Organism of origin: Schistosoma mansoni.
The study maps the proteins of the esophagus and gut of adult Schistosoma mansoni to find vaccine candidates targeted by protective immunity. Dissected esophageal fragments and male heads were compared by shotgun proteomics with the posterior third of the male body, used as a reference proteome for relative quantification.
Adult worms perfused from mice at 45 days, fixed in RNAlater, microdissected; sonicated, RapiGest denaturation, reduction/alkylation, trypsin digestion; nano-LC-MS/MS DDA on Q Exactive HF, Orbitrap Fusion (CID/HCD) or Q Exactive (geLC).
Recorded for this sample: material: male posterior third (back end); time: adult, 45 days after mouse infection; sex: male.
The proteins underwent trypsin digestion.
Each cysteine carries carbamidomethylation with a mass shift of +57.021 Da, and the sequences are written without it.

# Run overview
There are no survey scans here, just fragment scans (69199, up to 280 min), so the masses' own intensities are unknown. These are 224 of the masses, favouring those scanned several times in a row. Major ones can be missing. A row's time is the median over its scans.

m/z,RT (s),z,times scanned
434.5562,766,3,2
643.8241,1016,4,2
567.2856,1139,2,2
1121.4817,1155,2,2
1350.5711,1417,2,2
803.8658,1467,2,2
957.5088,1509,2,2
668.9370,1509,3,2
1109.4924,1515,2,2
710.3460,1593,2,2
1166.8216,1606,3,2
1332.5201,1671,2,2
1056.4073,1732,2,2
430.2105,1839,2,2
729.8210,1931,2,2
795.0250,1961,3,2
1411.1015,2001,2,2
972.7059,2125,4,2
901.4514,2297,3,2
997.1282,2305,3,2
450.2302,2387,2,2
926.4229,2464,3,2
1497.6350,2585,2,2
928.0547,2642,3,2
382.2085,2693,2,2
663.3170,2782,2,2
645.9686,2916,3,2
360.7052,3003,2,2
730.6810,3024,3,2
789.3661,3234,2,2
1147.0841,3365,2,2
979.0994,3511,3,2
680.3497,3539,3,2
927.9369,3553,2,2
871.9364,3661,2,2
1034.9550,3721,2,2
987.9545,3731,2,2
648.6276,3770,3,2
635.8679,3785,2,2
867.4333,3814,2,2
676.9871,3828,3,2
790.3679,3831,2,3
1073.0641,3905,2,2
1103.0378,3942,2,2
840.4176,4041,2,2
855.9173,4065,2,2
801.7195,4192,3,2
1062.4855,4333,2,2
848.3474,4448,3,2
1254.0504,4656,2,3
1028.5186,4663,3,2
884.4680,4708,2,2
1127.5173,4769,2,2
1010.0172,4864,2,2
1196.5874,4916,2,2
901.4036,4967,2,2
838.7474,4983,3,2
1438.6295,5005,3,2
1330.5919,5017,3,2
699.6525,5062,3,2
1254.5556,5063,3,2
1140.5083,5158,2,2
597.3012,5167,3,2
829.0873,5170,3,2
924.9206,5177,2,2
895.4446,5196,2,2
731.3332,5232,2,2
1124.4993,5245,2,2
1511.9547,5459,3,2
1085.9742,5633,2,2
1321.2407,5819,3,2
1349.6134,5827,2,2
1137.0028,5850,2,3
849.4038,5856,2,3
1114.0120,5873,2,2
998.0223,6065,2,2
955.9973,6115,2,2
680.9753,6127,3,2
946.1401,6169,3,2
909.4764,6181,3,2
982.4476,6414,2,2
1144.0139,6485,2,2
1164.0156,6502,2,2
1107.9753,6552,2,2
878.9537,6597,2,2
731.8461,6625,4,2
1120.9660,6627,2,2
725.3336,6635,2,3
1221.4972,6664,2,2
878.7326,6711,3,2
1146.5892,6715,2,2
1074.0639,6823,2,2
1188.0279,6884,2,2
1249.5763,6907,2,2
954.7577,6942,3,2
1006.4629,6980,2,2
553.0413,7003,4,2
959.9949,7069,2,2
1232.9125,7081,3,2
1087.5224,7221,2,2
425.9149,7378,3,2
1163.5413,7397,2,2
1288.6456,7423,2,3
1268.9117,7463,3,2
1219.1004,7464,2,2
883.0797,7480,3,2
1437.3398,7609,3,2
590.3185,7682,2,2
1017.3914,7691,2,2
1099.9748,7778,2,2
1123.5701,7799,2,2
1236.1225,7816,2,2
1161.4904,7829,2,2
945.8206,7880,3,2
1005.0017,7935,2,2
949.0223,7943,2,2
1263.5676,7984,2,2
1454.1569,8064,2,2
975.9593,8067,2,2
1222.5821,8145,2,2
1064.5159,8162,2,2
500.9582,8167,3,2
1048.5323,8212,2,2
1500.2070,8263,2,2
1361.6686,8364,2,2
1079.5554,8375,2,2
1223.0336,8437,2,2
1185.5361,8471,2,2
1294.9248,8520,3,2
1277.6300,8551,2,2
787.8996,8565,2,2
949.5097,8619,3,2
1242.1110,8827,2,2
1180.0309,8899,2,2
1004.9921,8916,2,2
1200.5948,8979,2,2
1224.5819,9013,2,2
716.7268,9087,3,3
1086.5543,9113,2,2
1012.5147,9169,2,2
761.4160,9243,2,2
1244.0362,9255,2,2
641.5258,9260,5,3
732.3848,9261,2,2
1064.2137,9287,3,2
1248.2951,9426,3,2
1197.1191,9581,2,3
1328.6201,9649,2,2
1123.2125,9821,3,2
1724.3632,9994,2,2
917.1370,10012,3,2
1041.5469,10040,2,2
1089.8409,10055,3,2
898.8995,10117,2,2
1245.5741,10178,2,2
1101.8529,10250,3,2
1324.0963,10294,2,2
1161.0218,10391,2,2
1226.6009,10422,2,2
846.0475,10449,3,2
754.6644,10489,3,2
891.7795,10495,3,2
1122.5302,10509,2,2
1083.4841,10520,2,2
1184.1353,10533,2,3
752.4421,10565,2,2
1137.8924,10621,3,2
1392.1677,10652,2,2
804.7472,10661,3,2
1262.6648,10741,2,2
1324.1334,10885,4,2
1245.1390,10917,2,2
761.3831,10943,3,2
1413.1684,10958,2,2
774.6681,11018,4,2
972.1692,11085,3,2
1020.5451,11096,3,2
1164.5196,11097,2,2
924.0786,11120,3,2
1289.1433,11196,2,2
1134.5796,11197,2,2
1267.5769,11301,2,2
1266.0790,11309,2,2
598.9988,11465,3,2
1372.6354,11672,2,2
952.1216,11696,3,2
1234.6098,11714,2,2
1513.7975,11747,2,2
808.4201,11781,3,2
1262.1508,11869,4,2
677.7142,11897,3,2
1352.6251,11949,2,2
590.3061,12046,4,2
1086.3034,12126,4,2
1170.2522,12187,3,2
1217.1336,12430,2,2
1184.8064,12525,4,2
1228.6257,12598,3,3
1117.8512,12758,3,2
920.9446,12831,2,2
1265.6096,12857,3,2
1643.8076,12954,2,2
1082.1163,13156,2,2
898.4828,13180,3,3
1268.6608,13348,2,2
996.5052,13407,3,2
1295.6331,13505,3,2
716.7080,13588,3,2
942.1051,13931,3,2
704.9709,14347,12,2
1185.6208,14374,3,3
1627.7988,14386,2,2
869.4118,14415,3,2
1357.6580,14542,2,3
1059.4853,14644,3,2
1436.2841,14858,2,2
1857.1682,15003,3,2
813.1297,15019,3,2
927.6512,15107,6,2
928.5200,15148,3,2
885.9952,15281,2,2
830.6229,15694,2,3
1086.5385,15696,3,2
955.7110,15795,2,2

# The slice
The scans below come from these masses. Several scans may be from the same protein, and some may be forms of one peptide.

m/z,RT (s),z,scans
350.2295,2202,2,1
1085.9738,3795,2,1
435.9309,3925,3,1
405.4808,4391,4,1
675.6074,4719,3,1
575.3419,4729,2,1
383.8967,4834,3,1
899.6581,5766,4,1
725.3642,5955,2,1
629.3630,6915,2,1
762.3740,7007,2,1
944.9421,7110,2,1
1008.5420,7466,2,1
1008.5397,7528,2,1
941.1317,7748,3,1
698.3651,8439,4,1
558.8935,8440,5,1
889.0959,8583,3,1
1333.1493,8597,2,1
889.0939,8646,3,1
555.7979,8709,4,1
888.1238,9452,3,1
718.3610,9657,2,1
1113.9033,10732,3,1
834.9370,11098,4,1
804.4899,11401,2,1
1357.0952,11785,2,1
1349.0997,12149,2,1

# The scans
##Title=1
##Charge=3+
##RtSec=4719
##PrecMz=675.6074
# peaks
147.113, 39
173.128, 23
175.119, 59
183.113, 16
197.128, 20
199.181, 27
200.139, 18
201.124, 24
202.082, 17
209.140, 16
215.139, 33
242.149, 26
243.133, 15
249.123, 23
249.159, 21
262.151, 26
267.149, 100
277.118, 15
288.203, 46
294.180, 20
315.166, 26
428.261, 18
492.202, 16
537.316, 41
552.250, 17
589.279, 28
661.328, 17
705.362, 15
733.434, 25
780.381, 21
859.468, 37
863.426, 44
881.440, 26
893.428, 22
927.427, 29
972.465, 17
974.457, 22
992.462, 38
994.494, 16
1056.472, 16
Proposed peptides: no peptide assigned

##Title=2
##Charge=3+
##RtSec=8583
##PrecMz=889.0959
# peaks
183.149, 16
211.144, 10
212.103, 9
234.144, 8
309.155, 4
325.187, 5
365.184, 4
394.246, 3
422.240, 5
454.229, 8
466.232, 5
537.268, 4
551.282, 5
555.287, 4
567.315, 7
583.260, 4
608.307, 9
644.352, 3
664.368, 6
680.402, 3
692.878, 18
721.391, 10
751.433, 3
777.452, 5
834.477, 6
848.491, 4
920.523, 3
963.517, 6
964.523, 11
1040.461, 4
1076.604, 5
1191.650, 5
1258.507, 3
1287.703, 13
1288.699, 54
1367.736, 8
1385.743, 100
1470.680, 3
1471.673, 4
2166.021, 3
Proposed peptides:
* IGVETPGQYHIVLDSDQEEFGGFK	tentative
Fragment ions: y5 = 555.29; y11 = 1258.51; y13 = 1470.68; y13 isotope = 1471.67; y19 = 2166.02

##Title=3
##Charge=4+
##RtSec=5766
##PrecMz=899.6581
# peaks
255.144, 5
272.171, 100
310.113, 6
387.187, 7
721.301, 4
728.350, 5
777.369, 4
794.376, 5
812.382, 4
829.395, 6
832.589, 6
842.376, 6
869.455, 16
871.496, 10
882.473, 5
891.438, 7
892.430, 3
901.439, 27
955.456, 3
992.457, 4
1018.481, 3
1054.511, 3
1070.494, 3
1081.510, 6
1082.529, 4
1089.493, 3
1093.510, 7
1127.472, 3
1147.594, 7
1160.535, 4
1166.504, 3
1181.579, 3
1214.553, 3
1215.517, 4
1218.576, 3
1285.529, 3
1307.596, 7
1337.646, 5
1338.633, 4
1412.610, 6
Proposed peptides:
* EIYDKYGEEGLKGGPTSSEGGQGYTYTFHGDPR	fairly confident
Fragment ions: y2-NH3 = 255.14; y2 = 272.17; int(HGD) = 310.11; y6 = 728.35; b6-H2O = 794.38; b6 = 812.38; y7 = 829.40; y8 = 992.46; b30+++ = 1070.49; y9 = 1093.51; b9 = 1127.47; b10-H2O = 1166.50

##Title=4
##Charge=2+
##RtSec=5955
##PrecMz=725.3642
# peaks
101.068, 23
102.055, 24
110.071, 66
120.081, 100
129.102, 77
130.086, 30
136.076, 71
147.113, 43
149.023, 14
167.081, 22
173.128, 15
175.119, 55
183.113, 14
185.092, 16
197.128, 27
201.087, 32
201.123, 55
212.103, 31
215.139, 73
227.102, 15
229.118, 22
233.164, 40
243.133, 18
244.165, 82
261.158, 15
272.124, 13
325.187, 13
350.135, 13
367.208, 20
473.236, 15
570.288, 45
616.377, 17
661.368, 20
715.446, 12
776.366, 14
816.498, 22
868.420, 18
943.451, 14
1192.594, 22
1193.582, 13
Proposed peptides:
* EIAEAYDVLSDPK	fairly confident
Fragment ions: a1 = 102.06; y1-H2O = 129.10; y1-NH3 = 130.09; immonium Y = 136.08; y1 = 147.11; a2 = 215.14; b2 = 243.13; y2 = 244.17; int(AEA) = 272.12; int(AYD) = 350.14

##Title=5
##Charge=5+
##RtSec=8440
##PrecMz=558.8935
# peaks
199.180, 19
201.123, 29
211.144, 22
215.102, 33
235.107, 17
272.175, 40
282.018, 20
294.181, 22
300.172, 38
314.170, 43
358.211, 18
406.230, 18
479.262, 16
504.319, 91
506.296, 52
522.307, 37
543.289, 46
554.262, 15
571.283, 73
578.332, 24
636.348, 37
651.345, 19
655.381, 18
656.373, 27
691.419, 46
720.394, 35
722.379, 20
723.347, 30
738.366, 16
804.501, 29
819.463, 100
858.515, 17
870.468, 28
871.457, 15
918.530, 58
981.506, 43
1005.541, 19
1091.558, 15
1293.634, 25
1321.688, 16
Proposed peptides:
* KAQQDPPIYHDLSVSLQDVLHGTTK	fairly confident
Fragment ions: y4 = 406.23; y5 = 543.29; b5-NH3 = 554.26; b5 = 571.28; y6 = 656.37; int(PPIYHD) = 723.35; b13-H2O++ = 738.37; y8 = 870.47; y9-NH3 = 981.51; b11 = 1293.63

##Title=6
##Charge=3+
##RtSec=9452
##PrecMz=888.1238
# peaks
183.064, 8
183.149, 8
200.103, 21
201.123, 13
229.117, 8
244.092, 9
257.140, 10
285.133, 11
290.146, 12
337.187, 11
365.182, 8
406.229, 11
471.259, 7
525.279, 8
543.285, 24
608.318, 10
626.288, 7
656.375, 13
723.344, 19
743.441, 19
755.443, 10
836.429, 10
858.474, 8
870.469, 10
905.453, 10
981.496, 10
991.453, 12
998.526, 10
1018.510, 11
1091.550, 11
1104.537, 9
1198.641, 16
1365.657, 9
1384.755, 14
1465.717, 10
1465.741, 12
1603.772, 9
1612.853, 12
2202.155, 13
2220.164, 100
Compared with scan 5, this peptide measures about 128.08 Da lighter. The peaks in common include that scan's y4, y5, y6 and y8.
Proposed peptides:
* AQQDPPIYHDLSVSLQDVLHGTTK	confident
Fragment ions: b2 = 200.10; int(LS) = 201.12; int(DL) = 229.12; int(QD) = 244.09; y4 = 406.23; int(PPIY) = 471.26; y5-H2O = 525.28; y5 = 543.29; int(PPIYH) = 608.32; int(PIYHD) = 626.29; y6 = 656.38; int(PPIYHD) = 723.34; y7 = 755.44; y8 = 870.47; y9-NH3 = 981.50; y9 = 998.53; y11 = 1198.64; b12 = 1365.66; y13 = 1384.76; y15 = 1612.85; y20-H2O = 2202.16; y20 = 2220.16

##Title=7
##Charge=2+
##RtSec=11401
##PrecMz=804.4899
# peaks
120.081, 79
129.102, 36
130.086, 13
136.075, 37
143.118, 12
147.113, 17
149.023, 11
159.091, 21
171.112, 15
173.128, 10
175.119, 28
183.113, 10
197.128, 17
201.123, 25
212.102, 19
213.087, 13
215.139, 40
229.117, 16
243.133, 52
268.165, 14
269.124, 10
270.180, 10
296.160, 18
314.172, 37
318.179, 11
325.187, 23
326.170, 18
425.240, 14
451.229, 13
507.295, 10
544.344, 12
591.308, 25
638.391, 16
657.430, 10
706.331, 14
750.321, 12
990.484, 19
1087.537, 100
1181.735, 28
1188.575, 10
Proposed peptides:
* ELALPNLTVILIGNK	confident
Fragment ions: y1-H2O = 129.10; y1-NH3 = 130.09; y1 = 147.11; a2 = 215.14; b2 = 243.13; b3-H2O = 296.16; b3 = 314.17; y3 = 318.18; int(LPN) = 325.19; y5 = 544.34; int(PNLTVI) = 638.39; y6 = 657.43; y11 = 1181.74

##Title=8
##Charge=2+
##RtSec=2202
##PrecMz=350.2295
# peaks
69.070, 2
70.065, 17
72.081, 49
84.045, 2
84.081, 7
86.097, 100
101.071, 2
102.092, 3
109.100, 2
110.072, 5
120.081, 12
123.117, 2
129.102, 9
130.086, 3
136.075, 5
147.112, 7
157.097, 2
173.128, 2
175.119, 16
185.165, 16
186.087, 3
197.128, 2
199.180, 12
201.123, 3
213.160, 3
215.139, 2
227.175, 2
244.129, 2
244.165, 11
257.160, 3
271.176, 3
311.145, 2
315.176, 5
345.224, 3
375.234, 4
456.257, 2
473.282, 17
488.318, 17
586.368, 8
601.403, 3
Proposed peptides: no reliable match

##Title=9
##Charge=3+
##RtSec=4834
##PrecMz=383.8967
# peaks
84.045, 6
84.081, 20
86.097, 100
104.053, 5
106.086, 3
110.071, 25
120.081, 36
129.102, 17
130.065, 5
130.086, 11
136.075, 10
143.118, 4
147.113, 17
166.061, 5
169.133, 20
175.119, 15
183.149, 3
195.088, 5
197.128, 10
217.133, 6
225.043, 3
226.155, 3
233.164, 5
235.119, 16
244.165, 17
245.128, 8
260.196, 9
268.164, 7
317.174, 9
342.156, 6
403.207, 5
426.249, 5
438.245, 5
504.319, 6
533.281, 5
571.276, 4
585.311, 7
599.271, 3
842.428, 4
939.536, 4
Proposed peptides:
* IPHQGLPFLK	confident
Fragment ions: immonium Q-NH3 = 84.05; immonium K-NH3 = 84.08; immonium L/I = 86.10; immonium H = 110.07; immonium F = 120.08; y1-H2O = 129.10; y1-NH3 = 130.09; y1 = 147.11; a2 = 183.15; int(PF-CO) = 217.13; int(PH) = 235.12; int(PF) = 245.13; y2 = 260.20; y7+++ = 268.16; y4 = 504.32; b5 = 533.28; y8 = 939.54

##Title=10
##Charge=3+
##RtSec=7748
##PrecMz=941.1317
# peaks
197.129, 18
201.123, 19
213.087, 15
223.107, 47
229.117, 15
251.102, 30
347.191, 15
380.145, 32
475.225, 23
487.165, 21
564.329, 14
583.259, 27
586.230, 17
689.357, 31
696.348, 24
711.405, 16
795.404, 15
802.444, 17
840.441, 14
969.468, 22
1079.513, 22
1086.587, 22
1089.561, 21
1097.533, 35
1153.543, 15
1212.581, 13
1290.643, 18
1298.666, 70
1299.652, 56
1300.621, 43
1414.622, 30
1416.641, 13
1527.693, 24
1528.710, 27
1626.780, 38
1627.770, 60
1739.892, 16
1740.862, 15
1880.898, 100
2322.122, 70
Proposed peptides:
* IGVETPGQYHIVLDSDQEEFGGFKR	fairly confident
Fragment ions: y5 = 564.33; int(PGQYHI) = 696.35; y6 = 711.41; y7 = 840.44; y8 = 969.47; y9-H2O = 1079.51; y9 = 1097.53; y10 = 1212.58; y12 = 1414.62; y13 = 1527.69; y14 = 1626.78; y14 isotope = 1627.77; y15 = 1739.89; y20 = 2322.12

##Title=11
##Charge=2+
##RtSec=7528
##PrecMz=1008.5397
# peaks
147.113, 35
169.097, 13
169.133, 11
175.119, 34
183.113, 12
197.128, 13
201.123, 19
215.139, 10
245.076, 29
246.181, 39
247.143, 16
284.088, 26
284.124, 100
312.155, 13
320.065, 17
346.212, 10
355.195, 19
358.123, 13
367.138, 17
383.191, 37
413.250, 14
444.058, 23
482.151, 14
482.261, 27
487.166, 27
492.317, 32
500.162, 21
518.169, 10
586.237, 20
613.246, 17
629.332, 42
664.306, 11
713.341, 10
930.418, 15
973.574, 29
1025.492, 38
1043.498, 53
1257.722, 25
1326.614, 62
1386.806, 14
Proposed peptides:
* EGDESIKGNIPADVVFVVK	confident
Fragment ions: y1 = 147.11; int(PA) = 169.10; int(SI-H2O) = 183.11; int(SI) = 201.12; int(DE) = 245.08; y2 = 246.18; int(VF) = 247.14; b3-H2O = 284.09; int(PAD) = 284.12; int(VVF) = 346.21; int(PADV) = 383.19; int(IKGN) = 413.25; int(PADVV) = 482.26; y4 = 492.32; b5-H2O = 500.16; b5 = 518.17; b6-H2O = 613.25; int(PADVVF) = 629.33; b14++ = 713.34; b9 = 930.42; y9 = 973.57; b10-H2O = 1025.49; b10 = 1043.50; y12 = 1257.72; b13 = 1326.61

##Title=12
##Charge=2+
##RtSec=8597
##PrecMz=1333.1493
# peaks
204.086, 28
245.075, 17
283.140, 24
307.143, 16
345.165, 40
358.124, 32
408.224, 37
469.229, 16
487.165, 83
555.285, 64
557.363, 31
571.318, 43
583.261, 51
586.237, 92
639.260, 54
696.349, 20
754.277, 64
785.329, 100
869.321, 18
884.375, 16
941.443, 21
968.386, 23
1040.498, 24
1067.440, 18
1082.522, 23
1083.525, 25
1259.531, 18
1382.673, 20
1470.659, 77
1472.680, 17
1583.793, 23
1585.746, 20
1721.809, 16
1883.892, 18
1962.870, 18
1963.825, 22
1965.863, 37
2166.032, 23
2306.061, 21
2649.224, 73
Compared with scan 10, the neutral mass is about 156.09 Da lighter. Shifted by that mass: scan 10's y9 to 941.44 (y8 here), y14 to 1470.66 (y13 here), y20 to 2166.03 (y19 here).
Proposed peptides:
* IGVETPGQYHIVLDSDQEEFGGFK	fairly confident
Fragment ions: int(PGQ) = 283.14; y4 = 408.22; y5 = 555.29; int(PGQYH) = 583.26; int(PGQYHI) = 696.35; y8 = 941.44; b10 = 1082.52; y19++ = 1083.53; y13 = 1470.66; y16 = 1883.89; y19 = 2166.03

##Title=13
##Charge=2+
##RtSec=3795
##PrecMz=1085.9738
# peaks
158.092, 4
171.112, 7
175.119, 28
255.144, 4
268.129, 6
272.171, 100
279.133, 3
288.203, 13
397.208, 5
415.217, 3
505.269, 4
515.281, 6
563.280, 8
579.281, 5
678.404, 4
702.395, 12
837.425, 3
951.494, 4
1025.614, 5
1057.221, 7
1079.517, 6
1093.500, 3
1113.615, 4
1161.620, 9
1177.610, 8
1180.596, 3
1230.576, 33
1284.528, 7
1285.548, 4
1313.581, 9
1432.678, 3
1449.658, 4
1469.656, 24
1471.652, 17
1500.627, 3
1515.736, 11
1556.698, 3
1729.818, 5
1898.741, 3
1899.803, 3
Proposed peptides:
* GGPTSSEGGQGYTYTFHGDPR	tentative
Fragment ions: y1-NH3 = 158.09; y1 = 175.12; y2-NH3 = 255.14; y2 = 272.17; y9 = 1093.50; y11 = 1313.58; b19 = 1899.80

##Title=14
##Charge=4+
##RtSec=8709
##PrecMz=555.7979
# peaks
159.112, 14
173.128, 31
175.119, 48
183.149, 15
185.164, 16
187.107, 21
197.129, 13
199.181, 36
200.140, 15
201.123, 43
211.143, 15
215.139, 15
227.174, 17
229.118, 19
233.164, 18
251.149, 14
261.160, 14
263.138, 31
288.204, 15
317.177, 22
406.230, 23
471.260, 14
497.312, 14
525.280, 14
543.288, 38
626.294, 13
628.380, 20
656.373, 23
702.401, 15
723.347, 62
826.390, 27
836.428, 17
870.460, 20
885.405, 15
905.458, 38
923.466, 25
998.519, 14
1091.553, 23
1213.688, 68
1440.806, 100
Compared with scan 6, this peptide measures about 442.19 Da lighter. Recurring here: that scan's y4, y5, y6, y8 and y9. Moved by the same mass: that scan's b12 to 923.47 (b8 here).
Proposed peptides:
* PPIYHDLSVSLQDVLHGTTK	fairly confident
Fragment ions: y4 = 406.23; b4 = 471.26; y5-H2O = 525.28; y5 = 543.29; int(PIYHD) = 626.29; y6 = 656.37; b6 = 723.35; b7 = 836.43; y8 = 870.46; b8-H2O = 905.46; b8 = 923.47; y9 = 998.52; b10-H2O = 1091.55

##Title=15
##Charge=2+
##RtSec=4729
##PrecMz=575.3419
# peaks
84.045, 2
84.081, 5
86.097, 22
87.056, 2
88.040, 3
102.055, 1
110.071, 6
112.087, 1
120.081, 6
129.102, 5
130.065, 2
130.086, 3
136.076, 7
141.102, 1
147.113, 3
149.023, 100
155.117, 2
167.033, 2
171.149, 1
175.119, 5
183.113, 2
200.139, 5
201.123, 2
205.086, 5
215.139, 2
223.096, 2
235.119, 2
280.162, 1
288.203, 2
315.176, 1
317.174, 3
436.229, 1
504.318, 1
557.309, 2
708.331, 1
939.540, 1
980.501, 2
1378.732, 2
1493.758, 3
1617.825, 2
The same neutral mass as scan 9, in a different charge state, but 2 min earlier. Shared peaks include that scan's y1, y4 and y8.
Proposed peptides:
* IPHQGLPFLK	fairly confident
Fragment ions: immonium Q-NH3 = 84.05; immonium K-NH3 = 84.08; immonium L/I = 86.10; immonium H = 110.07; immonium F = 120.08; y1-H2O = 129.10; y1-NH3 = 130.09; y1 = 147.11; b6-NH3++ = 315.18; y4 = 504.32; y8 = 939.54

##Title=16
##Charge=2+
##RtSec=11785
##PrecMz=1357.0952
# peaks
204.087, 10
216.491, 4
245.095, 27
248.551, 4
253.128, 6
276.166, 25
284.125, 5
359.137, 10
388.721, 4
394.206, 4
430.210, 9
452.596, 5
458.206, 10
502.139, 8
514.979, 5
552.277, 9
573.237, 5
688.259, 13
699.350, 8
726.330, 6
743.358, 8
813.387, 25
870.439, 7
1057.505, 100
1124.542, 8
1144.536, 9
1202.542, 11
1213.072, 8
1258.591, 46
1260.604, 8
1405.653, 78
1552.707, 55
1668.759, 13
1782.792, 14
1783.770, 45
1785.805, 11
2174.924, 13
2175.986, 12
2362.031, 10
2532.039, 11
Proposed peptides:
* STVGEPM[+15.9949]NVDDFFGGSPFGGFFETR	fairly confident
Fragment ions: int(PM[+15.9949]) = 245.10; y2 = 276.17; int(GEP) = 284.13; int(PM[+15.9949]N) = 359.14; int(PM[+15.9949]NV) = 458.21; y4 = 552.28; int(PM[+15.9949]NVD) = 573.24; int(PM[+15.9949]NVDD) = 688.26; y5 = 699.35; y7 = 813.39; y9 = 1057.51; y10 = 1144.54; y12 = 1258.59; y13 = 1405.65; y14 = 1552.71; y16 = 1782.79; y20-CH4SO = 2175.99; y22-CH4SO = 2362.03

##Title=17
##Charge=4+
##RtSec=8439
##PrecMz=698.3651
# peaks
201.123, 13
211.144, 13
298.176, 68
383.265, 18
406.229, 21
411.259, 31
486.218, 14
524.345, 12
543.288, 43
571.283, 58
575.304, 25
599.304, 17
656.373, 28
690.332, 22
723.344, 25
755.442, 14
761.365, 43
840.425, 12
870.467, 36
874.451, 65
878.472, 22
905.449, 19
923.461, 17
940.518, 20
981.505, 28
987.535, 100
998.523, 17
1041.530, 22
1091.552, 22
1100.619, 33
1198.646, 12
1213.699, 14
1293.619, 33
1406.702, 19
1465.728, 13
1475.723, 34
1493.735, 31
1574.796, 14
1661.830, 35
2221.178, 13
The same neutral mass as scan 5, in a different charge state and at about the same time. The peaks in common include scan 5's b5, b11, y4, y5, y6 and y8.
Proposed peptides:
* KAQQDPPIYHDLSVSLQDVLHGTTK	confident
Fragment ions: int(LS) = 201.12; int(PI) = 211.14; y4 = 406.23; y5 = 543.29; b5 = 571.28; y6 = 656.37; int(PPIYHD) = 723.34; y7 = 755.44; b15++ = 840.43; y8 = 870.47; b8 = 878.47; y9-NH3 = 981.51; y9 = 998.52; b9 = 1041.53; y11 = 1198.65; b11 = 1293.62; b12 = 1406.70; b13-H2O = 1475.72; b13 = 1493.74; b14-H2O = 1574.80; b15-H2O = 1661.83

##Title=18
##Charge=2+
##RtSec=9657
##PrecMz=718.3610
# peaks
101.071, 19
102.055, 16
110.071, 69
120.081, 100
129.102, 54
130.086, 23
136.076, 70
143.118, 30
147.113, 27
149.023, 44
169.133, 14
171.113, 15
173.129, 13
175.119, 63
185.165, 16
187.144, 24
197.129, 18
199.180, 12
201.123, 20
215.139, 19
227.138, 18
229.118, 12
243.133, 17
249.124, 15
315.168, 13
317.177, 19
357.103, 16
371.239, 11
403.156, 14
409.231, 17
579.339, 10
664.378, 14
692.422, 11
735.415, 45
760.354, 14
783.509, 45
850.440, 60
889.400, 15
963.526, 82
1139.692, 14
Proposed peptides:
* N[+0.9840]GSNVLDAFTAAVR	leaning
* NGSN[+0.9840]VLDAFTAAVR	doubtful
Too few site-determining ions to place the modification firmly.
Fragment ions, taking the likeliest candidate: immonium F = 120.08; y1 = 175.12; b4-NH3 = 357.10; y6 = 664.38; y7 = 735.42; y8 = 850.44; y9 = 963.53

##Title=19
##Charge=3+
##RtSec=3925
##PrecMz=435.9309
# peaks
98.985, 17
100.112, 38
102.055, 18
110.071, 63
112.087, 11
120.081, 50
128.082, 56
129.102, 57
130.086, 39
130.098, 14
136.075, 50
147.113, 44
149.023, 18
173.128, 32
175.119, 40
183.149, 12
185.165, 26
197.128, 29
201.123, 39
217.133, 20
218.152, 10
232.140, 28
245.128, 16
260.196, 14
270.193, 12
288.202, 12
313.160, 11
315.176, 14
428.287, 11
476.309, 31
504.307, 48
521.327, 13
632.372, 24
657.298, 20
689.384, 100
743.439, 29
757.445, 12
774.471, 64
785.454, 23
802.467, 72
Against scan 9, this peptide measures about 156.10 Da heavier. Shared peaks include scan 9's y1 and y2. Shifted by that mass: scan 9's b5 to 689.38 (b6 here).
Proposed peptides:
* RIPHQGLPFLK	confident
Fragment ions: immonium H = 110.07; immonium R-NH3 = 112.09; immonium F = 120.08; y1-H2O = 129.10; y1-NH3 = 130.09; y1 = 147.11; b3-H2O++ = 175.12; int(PF-CO) = 217.13; int(PF) = 245.13; y2 = 260.20; b2 = 270.19; a4 = 476.31; b4 = 504.31; b6 = 689.38; a7 = 774.47; b7 = 802.47

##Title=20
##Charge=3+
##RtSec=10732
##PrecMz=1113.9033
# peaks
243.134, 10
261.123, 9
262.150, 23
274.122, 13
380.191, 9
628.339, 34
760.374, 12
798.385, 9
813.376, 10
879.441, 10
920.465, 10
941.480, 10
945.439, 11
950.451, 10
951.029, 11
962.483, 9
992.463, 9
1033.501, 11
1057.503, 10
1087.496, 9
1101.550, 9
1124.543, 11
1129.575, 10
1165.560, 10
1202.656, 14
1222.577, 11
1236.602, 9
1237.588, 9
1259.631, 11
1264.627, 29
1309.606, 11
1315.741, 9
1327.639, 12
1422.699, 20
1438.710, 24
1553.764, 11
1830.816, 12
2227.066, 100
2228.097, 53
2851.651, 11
Proposed peptides: no peptide assigned

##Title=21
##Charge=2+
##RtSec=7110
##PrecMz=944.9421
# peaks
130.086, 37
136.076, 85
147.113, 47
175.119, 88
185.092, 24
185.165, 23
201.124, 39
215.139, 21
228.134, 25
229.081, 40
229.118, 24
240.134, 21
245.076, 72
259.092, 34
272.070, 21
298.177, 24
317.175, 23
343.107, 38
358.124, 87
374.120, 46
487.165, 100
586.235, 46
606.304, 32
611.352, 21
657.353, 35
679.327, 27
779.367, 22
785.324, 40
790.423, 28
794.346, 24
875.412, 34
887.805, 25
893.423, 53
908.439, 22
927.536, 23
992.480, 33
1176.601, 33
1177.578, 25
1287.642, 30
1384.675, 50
Proposed peptides:
* QCAIDNGAYTFLETSAK	tentative
Fragment ions: y1-NH3 = 130.09; immonium Y = 136.08; y1 = 147.11; y2-NH3 = 201.12; b2-NH3 = 272.07; b3-NH3 = 343.11

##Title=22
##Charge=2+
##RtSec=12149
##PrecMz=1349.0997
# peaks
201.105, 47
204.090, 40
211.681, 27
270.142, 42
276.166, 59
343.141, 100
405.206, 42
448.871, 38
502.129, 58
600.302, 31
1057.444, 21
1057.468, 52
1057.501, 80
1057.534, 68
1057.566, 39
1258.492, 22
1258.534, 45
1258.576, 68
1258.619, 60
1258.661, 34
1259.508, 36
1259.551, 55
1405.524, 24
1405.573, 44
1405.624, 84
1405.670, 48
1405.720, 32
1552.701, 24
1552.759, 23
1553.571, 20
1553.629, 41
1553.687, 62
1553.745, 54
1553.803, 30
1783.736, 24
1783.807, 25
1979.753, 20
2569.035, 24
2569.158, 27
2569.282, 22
Compared with scan 16, the neutral mass is about 15.99 Da lighter. The peaks in common include that scan's y2, y9, y12, y13 and y14.
Proposed peptides:
* STVGEPMNVDDFFGGSPFGGFFETR	fairly confident
Fragment ions: b3-H2O = 270.14; y2 = 276.17; int(PMN) = 343.14; y3 = 405.21; y9 = 1057.50; y12 = 1258.58; y13 = 1405.67; y14 = 1552.70; b15 = 1553.63

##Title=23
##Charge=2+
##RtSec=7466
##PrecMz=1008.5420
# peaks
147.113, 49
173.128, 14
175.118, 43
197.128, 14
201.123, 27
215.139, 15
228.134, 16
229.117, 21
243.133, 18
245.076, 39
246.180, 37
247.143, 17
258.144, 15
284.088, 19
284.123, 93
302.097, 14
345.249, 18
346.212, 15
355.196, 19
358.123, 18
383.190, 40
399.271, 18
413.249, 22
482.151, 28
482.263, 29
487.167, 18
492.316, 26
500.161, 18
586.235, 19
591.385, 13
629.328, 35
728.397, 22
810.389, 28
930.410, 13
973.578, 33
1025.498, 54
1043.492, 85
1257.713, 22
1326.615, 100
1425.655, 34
The same precursor as scan 11. The peaks in common include that scan's b9, b10, b13, y1, y2, y4, y9 and y12.
Proposed peptides:
* EGDESIKGNIPADVVFVVK	fairly confident
Fragment ions: y1 = 147.11; int(SI-CO) = 173.13; int(SI) = 201.12; int(NI) = 228.13; int(DE) = 245.08; y2 = 246.18; int(VF) = 247.14; b3-H2O = 284.09; int(PAD) = 284.12; b3 = 302.10; y3 = 345.25; int(VVF) = 346.21; int(PADV) = 383.19; int(IKGN) = 413.25; int(PADVV) = 482.26; y4 = 492.32; b5-H2O = 500.16; y5 = 591.39; int(PADVVF) = 629.33; b9 = 930.41; y9 = 973.58; b10 = 1043.49; y12 = 1257.71; b13 = 1326.62

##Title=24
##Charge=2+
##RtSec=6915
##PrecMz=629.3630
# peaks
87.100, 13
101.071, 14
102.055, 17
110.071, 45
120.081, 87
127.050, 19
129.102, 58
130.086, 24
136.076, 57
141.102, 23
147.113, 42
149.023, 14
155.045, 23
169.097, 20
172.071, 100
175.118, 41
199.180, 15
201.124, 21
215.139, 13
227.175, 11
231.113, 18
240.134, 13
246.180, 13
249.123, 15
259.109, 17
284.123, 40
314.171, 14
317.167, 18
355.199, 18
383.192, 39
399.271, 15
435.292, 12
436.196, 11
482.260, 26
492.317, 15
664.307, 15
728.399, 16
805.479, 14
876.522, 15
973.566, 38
Against scan 11, the neutral mass is about 758.35 Da lighter. Shared peaks include that scan's y1, y2, y4 and y9.
Proposed peptides:
* GNIPADVVFVVK	confident
Fragment ions: immonium F = 120.08; y1-H2O = 129.10; y1-NH3 = 130.09; y1 = 147.11; b2-NH3 = 155.05; b2 = 172.07; y2 = 246.18; int(PAD) = 284.12; int(DVV) = 314.17; int(PADV) = 383.19; int(PADVV) = 482.26; y4 = 492.32; y7 = 805.48; y8 = 876.52; y9 = 973.57

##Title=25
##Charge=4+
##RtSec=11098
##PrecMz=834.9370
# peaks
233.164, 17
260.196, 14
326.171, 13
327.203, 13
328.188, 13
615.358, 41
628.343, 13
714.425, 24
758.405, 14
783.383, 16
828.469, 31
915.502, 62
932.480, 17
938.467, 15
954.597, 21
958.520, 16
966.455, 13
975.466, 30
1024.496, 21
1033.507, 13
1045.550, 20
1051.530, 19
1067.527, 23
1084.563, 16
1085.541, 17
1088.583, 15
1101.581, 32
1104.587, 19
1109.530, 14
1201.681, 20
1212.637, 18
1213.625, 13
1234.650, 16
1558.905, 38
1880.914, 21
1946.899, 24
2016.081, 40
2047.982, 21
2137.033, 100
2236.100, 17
Proposed peptides: no reliable match

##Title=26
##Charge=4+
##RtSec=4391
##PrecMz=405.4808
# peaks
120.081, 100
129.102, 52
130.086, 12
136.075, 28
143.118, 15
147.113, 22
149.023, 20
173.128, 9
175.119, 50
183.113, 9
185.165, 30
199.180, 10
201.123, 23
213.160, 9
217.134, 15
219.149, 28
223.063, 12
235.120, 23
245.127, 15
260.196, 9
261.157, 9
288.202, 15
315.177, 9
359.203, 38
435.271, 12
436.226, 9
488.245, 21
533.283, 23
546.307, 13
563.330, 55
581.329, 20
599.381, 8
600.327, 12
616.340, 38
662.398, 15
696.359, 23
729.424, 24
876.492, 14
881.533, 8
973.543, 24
Against scan 9, this peptide measures about 469.23 Da heavier. Recurring here: that scan's b5. Shifted by that mass: that scan's y1 to 616.34 (y5 here), y2 to 729.42 (y6 here), y4 to 973.54 (y8 here).
Proposed peptides:
* IPHQGLPFLKEPSR	confident
Fragment ions: immonium F = 120.08; y1 = 175.12; int(PH) = 235.12; y2-NH3 = 245.13; int(FL) = 261.16; b6-NH3++ = 315.18; y3 = 359.20; y4 = 488.25; b5 = 533.28; y5 = 616.34; y6 = 729.42; y7 = 876.49; y8 = 973.54

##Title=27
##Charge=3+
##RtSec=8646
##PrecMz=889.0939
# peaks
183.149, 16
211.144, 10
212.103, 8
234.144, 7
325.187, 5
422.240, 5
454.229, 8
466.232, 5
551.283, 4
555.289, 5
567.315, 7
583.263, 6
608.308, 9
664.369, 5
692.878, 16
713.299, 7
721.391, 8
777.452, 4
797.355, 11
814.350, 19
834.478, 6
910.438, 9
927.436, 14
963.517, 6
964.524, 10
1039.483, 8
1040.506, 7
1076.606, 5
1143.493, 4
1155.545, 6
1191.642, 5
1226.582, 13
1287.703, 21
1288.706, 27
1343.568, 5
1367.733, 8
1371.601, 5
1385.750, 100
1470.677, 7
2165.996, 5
Same neutral mass as scan 12, at another charge. Shared peaks include that scan's y5, y13 and y19.
Proposed peptides:
* IGVETPGQYHIVLDSDQEEFGGFK	tentative
Fragment ions: y5 = 555.29; y10 = 1143.49; y12 = 1371.60; y13 = 1470.68; y19 = 2166.00
Likely co-fragmented peptide: HPQEGTFLESCGVADLITTCYGGR (3+), giving y6 = 713.30; b7 = 797.36; y7 = 814.35; b8 = 910.44; y8 = 927.44; b9 = 1039.48; y10 = 1155.55; y11 = 1226.58; b12 = 1343.57

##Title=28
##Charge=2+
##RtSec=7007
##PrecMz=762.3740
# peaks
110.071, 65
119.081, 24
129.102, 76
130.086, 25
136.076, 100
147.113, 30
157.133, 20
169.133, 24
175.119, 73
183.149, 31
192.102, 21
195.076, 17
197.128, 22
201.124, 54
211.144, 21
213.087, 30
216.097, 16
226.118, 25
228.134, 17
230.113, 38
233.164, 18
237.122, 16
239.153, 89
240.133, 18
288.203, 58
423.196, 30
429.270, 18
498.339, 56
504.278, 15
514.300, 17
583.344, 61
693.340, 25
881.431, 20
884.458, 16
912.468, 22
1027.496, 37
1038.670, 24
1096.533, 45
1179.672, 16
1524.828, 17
Proposed peptides:
* GAACALVVYDITDR	doubtful
Fragment ions: immonium Y = 136.08; y1 = 175.12; y4 = 504.28; y7 = 881.43

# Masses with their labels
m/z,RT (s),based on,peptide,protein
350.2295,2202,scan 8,unlabelled,-
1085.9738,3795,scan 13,GGPTSSEGGQGYTYTFHGDPR (uncertain),"DnaJ homolog subfamily B member 13 (G4VQD2), if the peptide is right"
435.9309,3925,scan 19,RIPHQGLPFLK,DnaJ homolog subfamily B member 13 (G4VQD2)
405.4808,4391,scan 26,IPHQGLPFLKEPSR,DnaJ homolog subfamily B member 13 (G4VQD2)
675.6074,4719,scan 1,unlabelled,-
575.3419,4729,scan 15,IPHQGLPFLK,DnaJ homolog subfamily B member 13 (G4VQD2)
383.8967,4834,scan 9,IPHQGLPFLK,DnaJ homolog subfamily B member 13 (G4VQD2)
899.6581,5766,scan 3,EIYDKYGEEGLKGGPTSSEGGQGYTYTFHGDPR,DnaJ homolog subfamily B member 13 (G4VQD2)
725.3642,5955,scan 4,EIAEAYDVLSDPK,DnaJ homolog subfamily B member 13 (G4VQD2)
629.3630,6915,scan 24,GNIPADVVFVVK,DnaJ homolog subfamily B member 13 (G4VQD2)
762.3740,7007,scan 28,GAACALVVYDITDR (only a guess),"Ras-related protein Rab-4A (A0A146MI69), if the peptide is right"
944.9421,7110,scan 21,QCAIDNGAYTFLETSAK (uncertain),"Ras-related protein Rab-4A (A0A146MI69), if the peptide is right"
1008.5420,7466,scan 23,EGDESIKGNIPADVVFVVK,DnaJ homolog subfamily B member 13 (G4VQD2)
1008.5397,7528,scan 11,EGDESIKGNIPADVVFVVK,DnaJ homolog subfamily B member 13 (G4VQD2)
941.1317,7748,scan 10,IGVETPGQYHIVLDSDQEEFGGFKR,"1,4-alpha-glucan branching enzyme (A0A3Q0KJC9)"
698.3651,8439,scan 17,KAQQDPPIYHDLSVSLQDVLHGTTK,DnaJ homolog subfamily B member 13 (G4VQD2)
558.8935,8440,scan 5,KAQQDPPIYHDLSVSLQDVLHGTTK,DnaJ homolog subfamily B member 13 (G4VQD2)
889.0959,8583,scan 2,IGVETPGQYHIVLDSDQEEFGGFK (uncertain),"1,4-alpha-glucan branching enzyme (A0A3Q0KJC9), if the peptide is right"
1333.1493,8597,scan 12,IGVETPGQYHIVLDSDQEEFGGFK,"1,4-alpha-glucan branching enzyme (A0A3Q0KJC9)"
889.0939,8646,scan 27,IGVETPGQYHIVLDSDQEEFGGFK (uncertain),"1,4-alpha-glucan branching enzyme (A0A3Q0KJC9), if the peptide is right"
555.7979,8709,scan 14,PPIYHDLSVSLQDVLHGTTK,DnaJ homolog subfamily B member 13 (G4VQD2)
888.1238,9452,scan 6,AQQDPPIYHDLSVSLQDVLHGTTK,DnaJ homolog subfamily B member 13 (G4VQD2)
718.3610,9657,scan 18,N[+0.9840]GSNVLDAFTAAVR (site uncertain),Ras-related protein Rab-4A (A0A146MI69)
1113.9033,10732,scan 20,unlabelled,-
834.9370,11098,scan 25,unlabelled,-
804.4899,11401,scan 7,ELALPNLTVILIGNK,Ras-related protein Rab-4A (A0A146MI69)
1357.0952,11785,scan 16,STVGEPM[+15.9949]NVDDFFGGSPFGGFFETR,DnaJ homolog subfamily B member 13 (G4VQD2)
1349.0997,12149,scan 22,STVGEPMNVDDFFGGSPFGGFFETR,DnaJ homolog subfamily B member 13 (G4VQD2)

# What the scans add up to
- Scans 3, 4, 5, 6, 9, 11, 14, 15, 16, 17, 19, 22, 23, 24 and 26: 11 peptides of DnaJ homolog subfamily B member 13 (G4VQD2). These scans cover residues 47-59, 62-94, 118-142, 151-175, 217-235 and 291-305 of its 335 residues. Scan 13 may belong here too.
- Scans 7 and 18: 2 peptides of Ras-related protein Rab-4A (c6680_g1_i1, A0A146MI69). These scans cover residues 107-121 and 155-168 of its 215 residues. Scans 21 and 28 may belong here too.
- Scans 10 and 12: 2 peptides of 1,4-alpha-glucan branching enzyme (A0A3Q0KJC9). These scans cover residues 624-648 of its 684 residues. Scans 2 and 27 may belong here too.